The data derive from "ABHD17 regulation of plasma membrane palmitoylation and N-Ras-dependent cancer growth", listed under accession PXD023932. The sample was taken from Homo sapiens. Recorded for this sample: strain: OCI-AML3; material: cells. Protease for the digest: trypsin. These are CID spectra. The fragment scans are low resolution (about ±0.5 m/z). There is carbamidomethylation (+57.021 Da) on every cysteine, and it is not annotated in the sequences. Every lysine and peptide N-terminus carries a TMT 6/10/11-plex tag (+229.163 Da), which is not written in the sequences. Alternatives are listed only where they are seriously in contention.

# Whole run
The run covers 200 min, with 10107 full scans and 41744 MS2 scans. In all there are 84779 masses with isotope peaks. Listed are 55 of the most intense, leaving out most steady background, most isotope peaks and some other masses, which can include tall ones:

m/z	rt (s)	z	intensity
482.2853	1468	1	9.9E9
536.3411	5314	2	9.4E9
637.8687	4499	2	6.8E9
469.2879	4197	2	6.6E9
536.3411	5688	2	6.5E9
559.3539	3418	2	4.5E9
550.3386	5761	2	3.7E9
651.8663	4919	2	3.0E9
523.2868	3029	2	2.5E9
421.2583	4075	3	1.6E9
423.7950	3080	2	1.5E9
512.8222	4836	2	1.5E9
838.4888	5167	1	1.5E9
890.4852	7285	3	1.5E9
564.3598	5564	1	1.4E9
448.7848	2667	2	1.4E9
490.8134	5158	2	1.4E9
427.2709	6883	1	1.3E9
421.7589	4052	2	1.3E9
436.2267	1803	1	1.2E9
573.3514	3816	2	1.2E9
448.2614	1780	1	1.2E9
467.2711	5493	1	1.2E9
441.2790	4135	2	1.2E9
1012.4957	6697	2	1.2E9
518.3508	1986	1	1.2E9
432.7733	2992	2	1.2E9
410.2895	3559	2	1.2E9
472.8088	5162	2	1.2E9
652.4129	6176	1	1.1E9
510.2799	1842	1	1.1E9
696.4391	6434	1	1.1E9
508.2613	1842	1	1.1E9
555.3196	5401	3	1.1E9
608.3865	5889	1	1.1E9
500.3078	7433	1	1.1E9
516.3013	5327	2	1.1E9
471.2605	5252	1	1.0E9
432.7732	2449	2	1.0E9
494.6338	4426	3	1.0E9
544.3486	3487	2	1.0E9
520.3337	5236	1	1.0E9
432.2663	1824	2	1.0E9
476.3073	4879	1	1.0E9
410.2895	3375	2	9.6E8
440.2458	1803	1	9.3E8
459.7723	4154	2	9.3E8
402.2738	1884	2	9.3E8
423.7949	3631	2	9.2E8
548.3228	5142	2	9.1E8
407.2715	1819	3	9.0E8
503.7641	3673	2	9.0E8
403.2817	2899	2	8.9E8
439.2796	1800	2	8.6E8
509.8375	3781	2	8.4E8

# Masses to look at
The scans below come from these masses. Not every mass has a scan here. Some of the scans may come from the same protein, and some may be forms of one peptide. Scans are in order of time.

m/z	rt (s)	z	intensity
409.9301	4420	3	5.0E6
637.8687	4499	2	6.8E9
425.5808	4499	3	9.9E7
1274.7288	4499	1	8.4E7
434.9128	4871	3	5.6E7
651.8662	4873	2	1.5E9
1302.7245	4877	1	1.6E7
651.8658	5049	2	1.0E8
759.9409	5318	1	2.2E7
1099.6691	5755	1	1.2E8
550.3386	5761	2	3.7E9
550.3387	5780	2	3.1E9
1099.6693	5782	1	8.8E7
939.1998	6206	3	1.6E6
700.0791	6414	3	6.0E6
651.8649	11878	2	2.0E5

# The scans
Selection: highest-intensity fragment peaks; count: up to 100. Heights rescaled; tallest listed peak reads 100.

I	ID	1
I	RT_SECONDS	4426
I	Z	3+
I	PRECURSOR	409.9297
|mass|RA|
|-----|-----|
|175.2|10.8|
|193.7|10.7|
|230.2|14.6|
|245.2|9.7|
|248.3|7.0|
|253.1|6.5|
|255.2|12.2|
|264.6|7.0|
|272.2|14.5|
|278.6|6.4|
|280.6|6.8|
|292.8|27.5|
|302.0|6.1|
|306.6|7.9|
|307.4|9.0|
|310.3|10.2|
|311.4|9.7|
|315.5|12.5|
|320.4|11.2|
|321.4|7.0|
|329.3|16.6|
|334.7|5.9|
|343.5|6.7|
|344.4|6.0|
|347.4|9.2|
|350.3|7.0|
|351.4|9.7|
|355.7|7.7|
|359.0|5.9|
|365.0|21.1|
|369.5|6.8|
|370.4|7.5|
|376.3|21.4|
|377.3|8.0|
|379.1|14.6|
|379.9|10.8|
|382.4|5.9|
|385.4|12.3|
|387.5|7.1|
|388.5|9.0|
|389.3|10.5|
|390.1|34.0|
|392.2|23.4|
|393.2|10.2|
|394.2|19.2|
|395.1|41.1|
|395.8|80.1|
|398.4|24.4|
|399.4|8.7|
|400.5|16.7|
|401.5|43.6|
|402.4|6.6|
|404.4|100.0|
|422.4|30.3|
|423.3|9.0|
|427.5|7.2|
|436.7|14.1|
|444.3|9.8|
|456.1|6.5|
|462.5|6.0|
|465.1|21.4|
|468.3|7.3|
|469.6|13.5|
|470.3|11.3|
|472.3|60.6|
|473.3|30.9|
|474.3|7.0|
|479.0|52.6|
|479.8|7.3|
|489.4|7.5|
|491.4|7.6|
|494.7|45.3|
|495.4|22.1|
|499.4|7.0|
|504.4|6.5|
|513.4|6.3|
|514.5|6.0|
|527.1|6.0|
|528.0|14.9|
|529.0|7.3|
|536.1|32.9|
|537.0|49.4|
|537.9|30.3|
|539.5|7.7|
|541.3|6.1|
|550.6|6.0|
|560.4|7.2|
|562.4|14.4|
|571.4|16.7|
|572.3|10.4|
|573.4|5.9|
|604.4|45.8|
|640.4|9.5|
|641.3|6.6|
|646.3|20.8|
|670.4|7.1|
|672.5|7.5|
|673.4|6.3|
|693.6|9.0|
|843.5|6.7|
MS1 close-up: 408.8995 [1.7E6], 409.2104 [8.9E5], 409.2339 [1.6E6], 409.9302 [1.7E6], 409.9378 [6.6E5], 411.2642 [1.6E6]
Call: RVATVSLPR, confident, 99%
Protein: Trypsin (P00761, Sus scrofa), a common contaminant
Ions assigned: 175.2 y1, 255.2 y2-NH3, 272.2 y2, 320.4 b4-H2O++, 329.3 b4++, 379.1 b5++, 385.4 y3, 472.3 y4, 479.0 b7++, 571.4 y5, 672.5 y6, 843.5 b6

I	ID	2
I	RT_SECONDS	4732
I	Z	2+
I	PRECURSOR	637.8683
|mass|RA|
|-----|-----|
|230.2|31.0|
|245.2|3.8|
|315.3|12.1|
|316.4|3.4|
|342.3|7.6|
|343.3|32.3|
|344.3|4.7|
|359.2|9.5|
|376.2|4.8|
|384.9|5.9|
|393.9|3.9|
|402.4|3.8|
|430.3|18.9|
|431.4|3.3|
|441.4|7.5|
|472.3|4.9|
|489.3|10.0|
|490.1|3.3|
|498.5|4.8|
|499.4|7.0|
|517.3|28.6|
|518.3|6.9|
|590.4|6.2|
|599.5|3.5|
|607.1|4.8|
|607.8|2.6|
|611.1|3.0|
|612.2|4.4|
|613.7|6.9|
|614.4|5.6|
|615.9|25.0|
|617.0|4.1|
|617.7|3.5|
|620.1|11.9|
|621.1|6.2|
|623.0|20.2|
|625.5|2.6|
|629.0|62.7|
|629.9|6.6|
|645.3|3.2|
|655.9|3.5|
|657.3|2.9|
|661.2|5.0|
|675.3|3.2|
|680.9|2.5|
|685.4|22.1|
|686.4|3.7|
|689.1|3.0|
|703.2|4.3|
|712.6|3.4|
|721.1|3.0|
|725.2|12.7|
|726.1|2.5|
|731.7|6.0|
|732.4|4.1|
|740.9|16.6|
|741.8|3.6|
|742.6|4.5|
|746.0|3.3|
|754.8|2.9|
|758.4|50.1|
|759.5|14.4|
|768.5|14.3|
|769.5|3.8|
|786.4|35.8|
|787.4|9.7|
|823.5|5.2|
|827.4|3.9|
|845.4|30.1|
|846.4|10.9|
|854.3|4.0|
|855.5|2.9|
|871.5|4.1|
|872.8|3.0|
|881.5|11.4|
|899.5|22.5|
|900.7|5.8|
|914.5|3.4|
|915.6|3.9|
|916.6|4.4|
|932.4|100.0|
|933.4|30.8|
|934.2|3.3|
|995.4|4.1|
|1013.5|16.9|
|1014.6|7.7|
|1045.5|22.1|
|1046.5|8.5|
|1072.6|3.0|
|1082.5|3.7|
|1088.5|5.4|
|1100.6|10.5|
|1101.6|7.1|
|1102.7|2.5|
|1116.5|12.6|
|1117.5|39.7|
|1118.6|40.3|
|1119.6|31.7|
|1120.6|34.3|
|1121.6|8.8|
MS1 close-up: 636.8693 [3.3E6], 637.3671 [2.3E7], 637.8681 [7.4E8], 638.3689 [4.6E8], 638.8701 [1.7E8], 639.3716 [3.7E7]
Call: LSSPATLNSR, confident, 99%
Protein: Trypsin (P00761, Sus scrofa), a common contaminant
Ions assigned: 315.3 a1, 343.3 b1, 359.2 y3-NH3, 376.2 y3, 430.3 b2, 431.4 b2 isotope, 472.3 y4-NH3, 489.3 y4 or a3, 499.4 b3-H2O, 517.3 b3, 518.3 b3 isotope, 614.4 b4, 629.0 parent-H2O++, 657.3 a5, 685.4 b5, 686.4 b5 isotope, 758.4 y7, 759.5 y7 isotope, 768.5 b6-H2O, 769.5 b6-H2O isotope, 786.4 b6, 787.4 b6 isotope, 827.4 y8-H2O, 845.4 y8, 846.4 y8 isotope, 871.5 a7, 881.5 b7-H2O, 899.5 b7, 900.7 b7 isotope, 914.5 y9-H2O, 932.4 y9, 933.4 y9 isotope, 1013.5 b8, 1014.6 b8 isotope, 1072.6 a9, 1082.5 b9-H2O, 1100.6 b9, 1101.6 b9 isotope

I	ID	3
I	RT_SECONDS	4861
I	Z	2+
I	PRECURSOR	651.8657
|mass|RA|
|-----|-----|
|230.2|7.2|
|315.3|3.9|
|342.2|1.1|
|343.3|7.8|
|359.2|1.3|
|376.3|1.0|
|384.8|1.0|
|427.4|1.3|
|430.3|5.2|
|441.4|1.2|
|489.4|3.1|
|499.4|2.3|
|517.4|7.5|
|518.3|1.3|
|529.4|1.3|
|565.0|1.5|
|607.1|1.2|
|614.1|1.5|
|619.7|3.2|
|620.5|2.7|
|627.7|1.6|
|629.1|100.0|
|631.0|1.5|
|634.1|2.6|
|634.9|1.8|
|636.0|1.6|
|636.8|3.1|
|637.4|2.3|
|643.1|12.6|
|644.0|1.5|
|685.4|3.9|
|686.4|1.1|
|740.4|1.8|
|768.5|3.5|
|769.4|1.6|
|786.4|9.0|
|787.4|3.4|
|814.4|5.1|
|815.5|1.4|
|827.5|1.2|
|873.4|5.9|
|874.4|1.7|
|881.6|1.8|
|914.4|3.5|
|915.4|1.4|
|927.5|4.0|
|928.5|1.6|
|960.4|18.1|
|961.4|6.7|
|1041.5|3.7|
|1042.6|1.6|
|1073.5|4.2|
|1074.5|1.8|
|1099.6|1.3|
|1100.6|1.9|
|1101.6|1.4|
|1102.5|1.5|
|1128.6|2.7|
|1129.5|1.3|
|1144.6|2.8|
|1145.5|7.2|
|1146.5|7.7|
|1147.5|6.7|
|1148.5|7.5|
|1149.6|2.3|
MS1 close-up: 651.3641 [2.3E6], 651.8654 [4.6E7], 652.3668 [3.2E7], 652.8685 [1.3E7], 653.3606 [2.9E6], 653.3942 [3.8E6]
Relative to scan 2, the neutral mass is about 27.99 Da heavier. The peaks in common include scan 2's b1, b2, b3 and b5. Shifted by that mass: scan 2's b6 to 814.4, b7 to 927.5, b8 to 1041.5, b9 to 1128.6, y7 to 786.4.
Call: LSSPAT[+27.9949]LNSR, probable, 90%
Protein: Trypsin (P00761, Sus scrofa), a common contaminant
Ions assigned: 315.3 a1, 343.3 b1, 430.3 b2, 499.4 b3-H2O, 517.4 b3, 518.3 b3 isotope, 643.1 parent-H2O++, 685.4 b5, 686.4 b5 isotope, 768.5 y7-H2O, 786.4 y7, 787.4 y7 isotope, 814.4 b6, 815.5 b6 isotope, 873.4 y8, 874.4 y8 isotope, 927.5 b7, 928.5 b7 isotope, 960.4 y9, 961.4 y9 isotope, 1041.5 b8, 1042.6 b8 isotope, 1128.6 b9, 1129.5 b9 isotope

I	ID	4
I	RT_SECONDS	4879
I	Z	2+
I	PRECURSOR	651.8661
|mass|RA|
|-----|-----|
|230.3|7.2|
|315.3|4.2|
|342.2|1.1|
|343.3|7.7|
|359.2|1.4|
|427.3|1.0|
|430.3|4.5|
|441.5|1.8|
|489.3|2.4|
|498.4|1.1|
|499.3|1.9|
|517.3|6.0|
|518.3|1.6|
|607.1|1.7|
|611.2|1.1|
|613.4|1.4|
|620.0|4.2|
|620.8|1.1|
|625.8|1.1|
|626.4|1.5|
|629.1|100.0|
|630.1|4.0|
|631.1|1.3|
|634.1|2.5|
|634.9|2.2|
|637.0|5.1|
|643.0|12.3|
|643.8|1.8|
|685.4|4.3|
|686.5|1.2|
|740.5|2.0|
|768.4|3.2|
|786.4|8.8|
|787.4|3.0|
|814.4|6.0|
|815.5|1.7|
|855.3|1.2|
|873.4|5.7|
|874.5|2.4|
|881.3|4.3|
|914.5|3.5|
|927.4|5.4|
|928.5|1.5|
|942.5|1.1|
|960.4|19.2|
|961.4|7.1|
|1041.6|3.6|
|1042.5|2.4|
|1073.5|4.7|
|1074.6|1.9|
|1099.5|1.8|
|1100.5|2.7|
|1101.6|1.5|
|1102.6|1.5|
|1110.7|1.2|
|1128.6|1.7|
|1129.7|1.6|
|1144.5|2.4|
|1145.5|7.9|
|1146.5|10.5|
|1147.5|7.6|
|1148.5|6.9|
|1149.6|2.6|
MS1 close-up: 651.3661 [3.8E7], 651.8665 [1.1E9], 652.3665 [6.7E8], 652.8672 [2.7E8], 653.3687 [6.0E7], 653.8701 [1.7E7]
Same precursor as scan 3 and at about the same time. Shared peaks include scan 3's b3, b5, b6, b7, b8, y7, y8 and y9.
Call: LSSPAT[+27.9949]LNSR, probable, 90%
Protein: Trypsin (P00761, Sus scrofa), a common contaminant
Ions assigned: 315.3 a1, 343.3 b1, 430.3 b2, 517.3 b3, 518.3 b3 isotope, 643.0 parent-H2O++, 685.4 b5, 686.5 b5 isotope, 768.4 y7-H2O, 786.4 y7, 787.4 y7 isotope, 814.4 b6, 815.5 b6 isotope, 873.4 y8, 874.5 y8 isotope, 927.4 b7, 928.5 b7 isotope, 960.4 y9, 961.4 y9 isotope, 1041.6 b8, 1042.5 b8 isotope

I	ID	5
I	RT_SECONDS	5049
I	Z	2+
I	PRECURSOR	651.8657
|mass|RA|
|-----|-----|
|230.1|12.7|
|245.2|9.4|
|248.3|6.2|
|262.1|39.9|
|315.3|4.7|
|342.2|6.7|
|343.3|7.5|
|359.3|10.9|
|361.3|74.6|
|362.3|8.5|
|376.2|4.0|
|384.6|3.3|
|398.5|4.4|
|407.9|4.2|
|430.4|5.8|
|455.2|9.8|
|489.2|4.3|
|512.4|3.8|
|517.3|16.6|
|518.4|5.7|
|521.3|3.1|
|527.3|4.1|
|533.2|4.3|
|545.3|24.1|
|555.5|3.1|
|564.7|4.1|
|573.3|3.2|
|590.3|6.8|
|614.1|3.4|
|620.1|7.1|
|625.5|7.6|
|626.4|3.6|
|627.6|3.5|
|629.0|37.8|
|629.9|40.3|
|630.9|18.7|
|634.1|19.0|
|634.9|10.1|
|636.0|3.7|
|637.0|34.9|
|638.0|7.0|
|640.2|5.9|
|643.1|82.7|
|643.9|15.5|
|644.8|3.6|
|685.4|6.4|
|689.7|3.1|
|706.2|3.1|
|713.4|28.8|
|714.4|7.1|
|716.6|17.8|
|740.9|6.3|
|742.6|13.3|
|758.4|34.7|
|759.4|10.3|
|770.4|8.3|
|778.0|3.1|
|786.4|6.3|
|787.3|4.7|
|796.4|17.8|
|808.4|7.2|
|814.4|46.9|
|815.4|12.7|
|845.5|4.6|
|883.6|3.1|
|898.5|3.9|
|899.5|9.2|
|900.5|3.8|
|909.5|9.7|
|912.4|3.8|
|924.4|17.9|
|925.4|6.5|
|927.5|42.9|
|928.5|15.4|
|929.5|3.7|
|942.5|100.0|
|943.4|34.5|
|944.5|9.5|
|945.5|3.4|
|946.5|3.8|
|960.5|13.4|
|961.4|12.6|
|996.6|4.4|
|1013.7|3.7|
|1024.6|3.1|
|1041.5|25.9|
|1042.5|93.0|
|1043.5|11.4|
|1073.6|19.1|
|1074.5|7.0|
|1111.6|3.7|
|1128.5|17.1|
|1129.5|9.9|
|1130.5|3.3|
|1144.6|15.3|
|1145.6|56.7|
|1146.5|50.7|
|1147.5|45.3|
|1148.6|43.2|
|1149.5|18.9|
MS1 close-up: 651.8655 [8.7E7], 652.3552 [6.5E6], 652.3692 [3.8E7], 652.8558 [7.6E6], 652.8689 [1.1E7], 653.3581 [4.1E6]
Call: LS[+27.9949]SPATLNSR, possible, 45%; or LSS[+27.9949]PATLNSR, possible, 40%
The doubt is over which residue is modified.
Protein: Trypsin (P00761, Sus scrofa), a common contaminant
Ions assigned for the leading candidate: 245.2 y2-NH3, 262.1 y2, 315.3 a1, 343.3 b1, 376.2 y3, 489.2 y4, 517.3 a3, 527.3 b3-H2O, 545.3 b3, 573.3 y5-NH3, 590.3 y5, 643.1 parent-H2O++, 685.4 a5, 713.4 b5, 714.4 b5 isotope, 758.4 y7, 759.4 y7 isotope, 796.4 b6-H2O, 814.4 b6, 815.4 b6 isotope, 845.5 y8, 899.5 a7, 909.5 b7-H2O, 927.5 b7, 928.5 b7 isotope, 960.5 y9, 1024.6 b8-NH3, 1041.5 b8, 1111.6 b9-NH3, 1128.5 b9, 1129.5 b9 isotope

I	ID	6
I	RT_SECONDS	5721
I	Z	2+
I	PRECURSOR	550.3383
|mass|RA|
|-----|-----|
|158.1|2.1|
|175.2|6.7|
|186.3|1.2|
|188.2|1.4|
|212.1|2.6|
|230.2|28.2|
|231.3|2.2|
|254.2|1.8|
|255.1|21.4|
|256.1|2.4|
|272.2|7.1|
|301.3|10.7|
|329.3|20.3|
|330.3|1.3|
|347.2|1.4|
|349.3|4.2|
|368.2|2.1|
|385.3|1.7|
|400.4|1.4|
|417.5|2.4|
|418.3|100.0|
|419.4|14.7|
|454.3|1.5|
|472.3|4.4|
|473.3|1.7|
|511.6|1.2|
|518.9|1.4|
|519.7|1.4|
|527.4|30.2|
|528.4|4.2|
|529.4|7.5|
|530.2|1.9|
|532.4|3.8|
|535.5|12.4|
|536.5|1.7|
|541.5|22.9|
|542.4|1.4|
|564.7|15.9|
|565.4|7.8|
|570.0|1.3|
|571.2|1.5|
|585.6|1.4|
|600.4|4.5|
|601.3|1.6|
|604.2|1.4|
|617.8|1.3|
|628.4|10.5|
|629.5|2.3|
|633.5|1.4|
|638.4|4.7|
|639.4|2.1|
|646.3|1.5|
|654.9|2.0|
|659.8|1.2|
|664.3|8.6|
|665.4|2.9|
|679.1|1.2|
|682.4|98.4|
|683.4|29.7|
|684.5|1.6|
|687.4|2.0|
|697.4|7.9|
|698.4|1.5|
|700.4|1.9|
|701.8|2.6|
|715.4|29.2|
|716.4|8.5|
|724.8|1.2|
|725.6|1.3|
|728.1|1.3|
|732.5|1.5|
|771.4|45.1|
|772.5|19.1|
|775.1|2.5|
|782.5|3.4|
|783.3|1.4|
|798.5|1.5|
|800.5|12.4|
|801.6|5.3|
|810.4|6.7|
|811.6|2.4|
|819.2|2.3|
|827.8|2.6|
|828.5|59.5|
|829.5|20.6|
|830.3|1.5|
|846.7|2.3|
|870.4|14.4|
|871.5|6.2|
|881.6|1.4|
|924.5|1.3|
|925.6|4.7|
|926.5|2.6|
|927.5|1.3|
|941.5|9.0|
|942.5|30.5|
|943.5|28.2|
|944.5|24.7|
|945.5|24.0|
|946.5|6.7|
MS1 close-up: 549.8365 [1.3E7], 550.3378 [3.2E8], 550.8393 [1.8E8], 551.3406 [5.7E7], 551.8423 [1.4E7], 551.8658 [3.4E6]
Compared with scan 1, the neutral mass is about 128.11 Da lighter. Shared peaks include that scan's y1, y2 and y4. Moved by the same mass: that scan's b6 to 715.4 (b5 here).
Call: VAT[+27.9949]VSLPR, probable, 90%
Protein: Trypsin (P00761, Sus scrofa), a common contaminant
Ions assigned: 158.1 y1-NH3, 175.2 y1, 255.1 y2-NH3, 272.2 y2, 301.3 a1, 329.3 b1, 368.2 y3-NH3, 472.3 y4, 473.3 y4 isotope, 529.4 b3, 541.5 parent-H2O++, 628.4 b4, 629.5 b4 isotope, 697.4 b5-H2O, 698.4 b5-H2O isotope, 715.4 b5, 716.4 b5 isotope, 771.4 y7, 772.5 y7 isotope, 800.5 a6, 810.4 b6-H2O, 811.6 b6-H2O isotope, 828.5 b6, 829.5 b6 isotope, 925.6 b7, 926.5 b7 isotope

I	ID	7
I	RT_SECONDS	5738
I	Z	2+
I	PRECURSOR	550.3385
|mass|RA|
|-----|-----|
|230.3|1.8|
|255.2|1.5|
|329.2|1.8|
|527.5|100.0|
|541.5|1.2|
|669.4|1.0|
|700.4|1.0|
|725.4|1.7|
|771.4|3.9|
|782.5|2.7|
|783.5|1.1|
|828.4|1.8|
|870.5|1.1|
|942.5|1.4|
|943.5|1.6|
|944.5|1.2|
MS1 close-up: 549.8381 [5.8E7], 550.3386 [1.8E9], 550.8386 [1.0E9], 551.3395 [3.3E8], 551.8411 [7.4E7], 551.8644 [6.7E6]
Call: VATVS[+27.9949]LPR, unlikely, 20%; or VAT[+27.9949]VSLPR, unlikely, 15%
The doubt is over which residue is modified.
Protein: Trypsin (P00761, Sus scrofa), a common contaminant, if the peptide is right
Ions assigned for the leading candidate: 771.4 y7, 828.4 b6

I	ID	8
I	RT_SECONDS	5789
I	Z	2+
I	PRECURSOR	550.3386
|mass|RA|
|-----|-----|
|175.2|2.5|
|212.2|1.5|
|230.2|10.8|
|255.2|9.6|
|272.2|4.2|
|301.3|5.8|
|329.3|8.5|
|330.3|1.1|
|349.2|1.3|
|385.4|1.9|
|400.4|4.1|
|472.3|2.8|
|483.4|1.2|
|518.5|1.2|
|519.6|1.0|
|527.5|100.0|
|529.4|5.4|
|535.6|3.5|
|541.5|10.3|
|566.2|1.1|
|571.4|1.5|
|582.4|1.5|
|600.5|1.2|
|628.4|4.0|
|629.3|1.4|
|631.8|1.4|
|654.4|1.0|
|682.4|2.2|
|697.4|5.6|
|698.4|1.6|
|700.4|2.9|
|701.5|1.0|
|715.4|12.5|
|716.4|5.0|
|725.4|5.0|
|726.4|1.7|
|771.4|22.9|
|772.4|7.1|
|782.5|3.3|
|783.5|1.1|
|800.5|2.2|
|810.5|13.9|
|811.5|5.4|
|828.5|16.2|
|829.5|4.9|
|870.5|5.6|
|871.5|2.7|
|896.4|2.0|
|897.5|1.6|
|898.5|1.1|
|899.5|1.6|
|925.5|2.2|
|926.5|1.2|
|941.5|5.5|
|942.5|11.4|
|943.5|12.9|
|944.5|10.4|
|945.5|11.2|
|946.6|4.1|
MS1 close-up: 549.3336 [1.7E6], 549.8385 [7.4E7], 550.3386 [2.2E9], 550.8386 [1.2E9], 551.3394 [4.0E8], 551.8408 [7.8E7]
The same precursor as scan 6. The peaks in common include scan 6's b4, b5, b6, b7, y1, y2, y4 and y7.
Call: VAT[+27.9949]VSLPR, probable, 90%
Protein: Trypsin (P00761, Sus scrofa), a common contaminant
Ions assigned: 175.2 y1, 255.2 y2-NH3, 272.2 y2, 301.3 a1, 329.3 b1, 400.4 b2, 472.3 y4, 529.4 b3, 541.5 parent-H2O++, 628.4 b4, 629.3 b4 isotope, 682.4 y6-H2O, 697.4 b5-H2O, 698.4 b5-H2O isotope, 700.4 y6, 701.5 y6 isotope, 715.4 b5, 716.4 b5 isotope, 771.4 y7, 772.4 y7 isotope, 800.5 a6, 810.5 b6-H2O, 811.5 b6-H2O isotope, 828.5 b6, 829.5 b6 isotope, 925.5 b7, 926.5 b7 isotope

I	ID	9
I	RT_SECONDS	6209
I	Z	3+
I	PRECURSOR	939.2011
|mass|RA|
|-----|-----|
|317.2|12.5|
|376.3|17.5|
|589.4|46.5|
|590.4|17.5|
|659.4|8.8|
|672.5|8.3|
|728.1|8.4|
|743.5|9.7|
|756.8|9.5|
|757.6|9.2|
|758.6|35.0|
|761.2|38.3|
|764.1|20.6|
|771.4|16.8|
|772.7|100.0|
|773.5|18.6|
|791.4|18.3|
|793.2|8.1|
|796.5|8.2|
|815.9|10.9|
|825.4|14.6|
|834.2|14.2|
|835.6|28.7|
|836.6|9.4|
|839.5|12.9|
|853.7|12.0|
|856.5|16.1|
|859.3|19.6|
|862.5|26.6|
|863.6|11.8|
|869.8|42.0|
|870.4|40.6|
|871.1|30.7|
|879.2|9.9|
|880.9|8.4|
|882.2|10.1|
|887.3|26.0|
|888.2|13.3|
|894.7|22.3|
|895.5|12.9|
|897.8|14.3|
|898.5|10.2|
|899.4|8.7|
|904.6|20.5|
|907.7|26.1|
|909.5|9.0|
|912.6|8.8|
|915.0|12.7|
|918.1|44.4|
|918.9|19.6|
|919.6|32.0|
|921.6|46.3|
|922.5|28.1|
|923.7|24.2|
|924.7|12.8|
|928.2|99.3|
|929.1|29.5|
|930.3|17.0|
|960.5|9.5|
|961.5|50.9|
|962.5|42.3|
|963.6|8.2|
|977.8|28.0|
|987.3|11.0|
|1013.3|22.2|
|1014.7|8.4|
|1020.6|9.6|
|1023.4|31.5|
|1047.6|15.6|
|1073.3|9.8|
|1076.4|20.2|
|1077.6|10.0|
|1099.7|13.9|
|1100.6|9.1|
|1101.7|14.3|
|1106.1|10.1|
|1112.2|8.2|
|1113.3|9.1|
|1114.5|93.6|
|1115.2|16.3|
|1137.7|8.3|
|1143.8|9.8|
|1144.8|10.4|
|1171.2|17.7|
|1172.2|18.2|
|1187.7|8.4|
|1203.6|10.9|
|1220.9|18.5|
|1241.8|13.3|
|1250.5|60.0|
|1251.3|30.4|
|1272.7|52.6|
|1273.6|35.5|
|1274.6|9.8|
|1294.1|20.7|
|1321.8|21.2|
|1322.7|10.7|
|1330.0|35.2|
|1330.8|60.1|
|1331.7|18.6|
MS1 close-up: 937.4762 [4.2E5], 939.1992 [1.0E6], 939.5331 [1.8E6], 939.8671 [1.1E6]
Call: SPSNGVGSLASKPVDVASDNVK, confident, 99%
Protein: Trimeric intracellular cation channel type B (TMEM38B, Q9NVV0)
Ions assigned: 317.2 b1, 376.3 y1, 589.4 y3, 590.4 y3 isotope, 672.5 b5, 771.4 b6, 772.7 b12++ or y19+++, 791.4 y5, 859.3 y12++, 862.5 y6, 863.6 y6 isotope, 870.4 b14++, 894.7 y13++, 928.2 b15++, 961.5 y7, 977.8 b16++, 1013.3 b17++, 1023.4 y16++, 1076.4 y8, 1077.6 y8 isotope, 1099.7 b10, 1100.6 b10 isotope, 1114.5 b19++, 1171.2 b20++, 1220.9 b21++, 1250.5 y21++, 1272.7 y10, 1273.6 y10 isotope

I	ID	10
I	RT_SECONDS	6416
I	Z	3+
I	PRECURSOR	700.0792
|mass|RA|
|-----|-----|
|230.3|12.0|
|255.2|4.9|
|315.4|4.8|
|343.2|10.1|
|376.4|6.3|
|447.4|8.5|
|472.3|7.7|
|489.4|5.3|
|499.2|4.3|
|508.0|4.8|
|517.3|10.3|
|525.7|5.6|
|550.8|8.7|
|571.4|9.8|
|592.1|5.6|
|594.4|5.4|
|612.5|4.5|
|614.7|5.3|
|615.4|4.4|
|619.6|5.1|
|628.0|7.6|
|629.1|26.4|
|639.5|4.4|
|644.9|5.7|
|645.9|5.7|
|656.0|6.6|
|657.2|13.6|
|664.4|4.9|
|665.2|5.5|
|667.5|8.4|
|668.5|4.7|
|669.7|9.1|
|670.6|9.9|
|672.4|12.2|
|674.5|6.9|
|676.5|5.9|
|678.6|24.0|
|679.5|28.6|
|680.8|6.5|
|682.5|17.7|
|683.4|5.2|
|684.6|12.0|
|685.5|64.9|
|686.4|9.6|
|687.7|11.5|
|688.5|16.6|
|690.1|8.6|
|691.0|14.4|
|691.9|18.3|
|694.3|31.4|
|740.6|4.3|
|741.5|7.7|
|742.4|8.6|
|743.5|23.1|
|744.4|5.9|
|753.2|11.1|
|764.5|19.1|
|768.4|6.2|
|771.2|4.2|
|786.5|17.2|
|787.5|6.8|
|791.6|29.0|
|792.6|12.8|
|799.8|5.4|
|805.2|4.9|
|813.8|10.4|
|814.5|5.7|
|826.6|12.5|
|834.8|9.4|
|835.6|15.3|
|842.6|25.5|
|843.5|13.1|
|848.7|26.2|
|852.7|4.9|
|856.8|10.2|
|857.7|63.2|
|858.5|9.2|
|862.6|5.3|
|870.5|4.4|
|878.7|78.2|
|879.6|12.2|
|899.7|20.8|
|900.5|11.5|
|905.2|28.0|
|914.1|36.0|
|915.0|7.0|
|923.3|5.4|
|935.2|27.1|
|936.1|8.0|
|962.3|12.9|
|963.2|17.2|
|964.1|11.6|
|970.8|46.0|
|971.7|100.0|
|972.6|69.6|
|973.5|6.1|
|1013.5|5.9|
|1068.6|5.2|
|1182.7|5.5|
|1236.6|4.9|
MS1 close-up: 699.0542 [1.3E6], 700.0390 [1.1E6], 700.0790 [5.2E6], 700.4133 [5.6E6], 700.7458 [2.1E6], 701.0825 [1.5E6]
Compared with scan 2, the neutral mass is about 823.49 Da heavier. Recurring here: scan 2's b1, b3, b5, b6, b7 and b8.
Call: LSSPATLNSRVATVSLPR, confident, 99%
Protein: Trypsin (P00761, Sus scrofa), a common contaminant
Ions assigned: 255.2 y2-NH3, 315.4 a1, 343.2 b1, 472.3 y4, 489.4 a3, 517.3 b3, 550.8 b9++, 571.4 y5, 629.1 b10++, 657.2 y12++, 667.5 b5-H2O, 668.5 b5-H2O isotope, 669.7 b11-H2O++, 672.4 y6, 678.6 b11++, 685.5 b5, 686.4 b5 isotope, 694.3 parent-H2O+++, 743.5 y7, 744.4 y7 isotope, 764.5 b13++, 786.5 b6, 787.5 b6 isotope, 791.6 y15++, 842.6 y8, 843.5 y8 isotope, 848.7 b15-H2O++, 857.7 b15++, 878.7 y17++, 899.7 b7, 900.5 b7 isotope, 905.2 b16-H2O++, 914.1 b16++, 1013.5 b8, 1182.7 y11-NH3

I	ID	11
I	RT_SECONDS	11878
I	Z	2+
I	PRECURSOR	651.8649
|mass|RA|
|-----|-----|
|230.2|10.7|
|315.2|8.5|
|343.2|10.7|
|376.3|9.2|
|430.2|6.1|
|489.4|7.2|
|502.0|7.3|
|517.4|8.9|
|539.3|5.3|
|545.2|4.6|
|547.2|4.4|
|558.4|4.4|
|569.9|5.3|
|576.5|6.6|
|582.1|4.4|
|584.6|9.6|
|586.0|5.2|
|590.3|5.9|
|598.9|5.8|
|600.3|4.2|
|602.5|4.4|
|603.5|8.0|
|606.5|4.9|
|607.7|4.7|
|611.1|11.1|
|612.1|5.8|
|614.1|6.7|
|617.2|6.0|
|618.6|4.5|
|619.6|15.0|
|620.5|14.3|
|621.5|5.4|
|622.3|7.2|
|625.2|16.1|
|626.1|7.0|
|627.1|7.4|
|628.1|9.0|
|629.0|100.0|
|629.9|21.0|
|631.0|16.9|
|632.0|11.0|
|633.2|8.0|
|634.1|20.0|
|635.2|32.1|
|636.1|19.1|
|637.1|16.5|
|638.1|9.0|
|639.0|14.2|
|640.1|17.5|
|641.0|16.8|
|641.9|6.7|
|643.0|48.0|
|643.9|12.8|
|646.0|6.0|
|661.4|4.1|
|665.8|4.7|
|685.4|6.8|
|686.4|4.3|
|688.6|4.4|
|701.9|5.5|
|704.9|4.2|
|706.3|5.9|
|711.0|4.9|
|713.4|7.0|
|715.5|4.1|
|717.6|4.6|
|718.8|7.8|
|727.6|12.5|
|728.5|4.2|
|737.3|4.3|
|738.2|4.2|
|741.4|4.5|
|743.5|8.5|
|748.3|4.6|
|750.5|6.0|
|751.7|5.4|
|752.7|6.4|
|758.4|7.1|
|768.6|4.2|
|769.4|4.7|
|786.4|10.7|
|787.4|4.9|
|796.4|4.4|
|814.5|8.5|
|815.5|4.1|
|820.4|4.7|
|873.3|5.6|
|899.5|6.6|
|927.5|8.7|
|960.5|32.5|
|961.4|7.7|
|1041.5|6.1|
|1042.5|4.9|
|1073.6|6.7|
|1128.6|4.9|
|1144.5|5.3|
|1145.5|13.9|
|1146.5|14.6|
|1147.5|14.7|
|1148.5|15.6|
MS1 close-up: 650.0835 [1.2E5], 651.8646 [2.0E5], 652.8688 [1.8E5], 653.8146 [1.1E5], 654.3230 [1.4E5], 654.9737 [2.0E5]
Same precursor as scan 3, but 117 min later. A modification may sit on another residue here, which would move the fragments between the two sites. The peaks in common include that scan's b1, b2, b6, b7, b8, b9 and y9.
Call: LSS[+27.9949]PATLNSR, likely, 65%; or LSSPAT[+27.9949]LNSR, unlikely, 15%
The doubt is over which residue is modified.
Protein: Trypsin (P00761, Sus scrofa), a common contaminant
Ions assigned for the leading candidate: 315.2 a1, 343.2 b1, 376.3 y3, 430.2 b2, 489.4 y4, 517.4 a3, 545.2 b3, 590.3 y5, 643.0 parent-H2O++, 661.4 y6, 713.4 b5, 741.4 y7-NH3, 758.4 y7, 796.4 b6-H2O, 814.5 b6, 815.5 b6 isotope, 927.5 b7, 960.5 y9, 961.4 y9 isotope, 1041.5 b8, 1042.5 b8 isotope, 1128.6 b9

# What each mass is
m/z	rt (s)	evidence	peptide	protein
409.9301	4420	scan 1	RVATVSLPR	Trypsin (P00761) of Sus scrofa, a contaminant
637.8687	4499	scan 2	LSSPATLNSR	Trypsin (P00761) of Sus scrofa, a contaminant
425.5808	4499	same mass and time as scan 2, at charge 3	LSSPATLNSR	Trypsin (P00761) of Sus scrofa, a contaminant
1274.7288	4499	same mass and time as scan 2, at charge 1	LSSPATLNSR	Trypsin (P00761) of Sus scrofa, a contaminant
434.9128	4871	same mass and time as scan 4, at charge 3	LSSPAT[+27.9949]LNSR	Trypsin (P00761) of Sus scrofa, a contaminant
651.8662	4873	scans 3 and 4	LSSPAT[+27.9949]LNSR	Trypsin (P00761) of Sus scrofa, a contaminant
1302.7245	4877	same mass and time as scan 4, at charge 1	LSSPAT[+27.9949]LNSR	Trypsin (P00761) of Sus scrofa, a contaminant
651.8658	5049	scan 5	LS[+27.9949]SPATLNSR (site uncertain)	Trypsin (P00761) of Sus scrofa, a contaminant
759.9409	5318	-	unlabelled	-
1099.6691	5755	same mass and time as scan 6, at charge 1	VAT[+27.9949]VSLPR	Trypsin (P00761) of Sus scrofa, a contaminant
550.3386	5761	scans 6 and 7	VAT[+27.9949]VSLPR	Trypsin (P00761) of Sus scrofa, a contaminant
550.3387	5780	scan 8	VAT[+27.9949]VSLPR	Trypsin (P00761) of Sus scrofa, a contaminant
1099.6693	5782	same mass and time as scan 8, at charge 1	VAT[+27.9949]VSLPR	Trypsin (P00761) of Sus scrofa, a contaminant
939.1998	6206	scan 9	SPSNGVGSLASKPVDVASDNVK	TMEM38B
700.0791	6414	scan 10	LSSPATLNSRVATVSLPR	Trypsin (P00761) of Sus scrofa, a contaminant
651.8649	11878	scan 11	LSS[+27.9949]PATLNSR (site uncertain)	Trypsin (P00761) of Sus scrofa, a contaminant

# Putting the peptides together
- Scans 1, 2, 3, 4, 5, 6, 8, 10 and 11: 4 peptides of Trypsin (P00761, Sus scrofa), a common contaminant. These scans cover residues 98-115 of its 231 residues. Scan 7 may belong here too.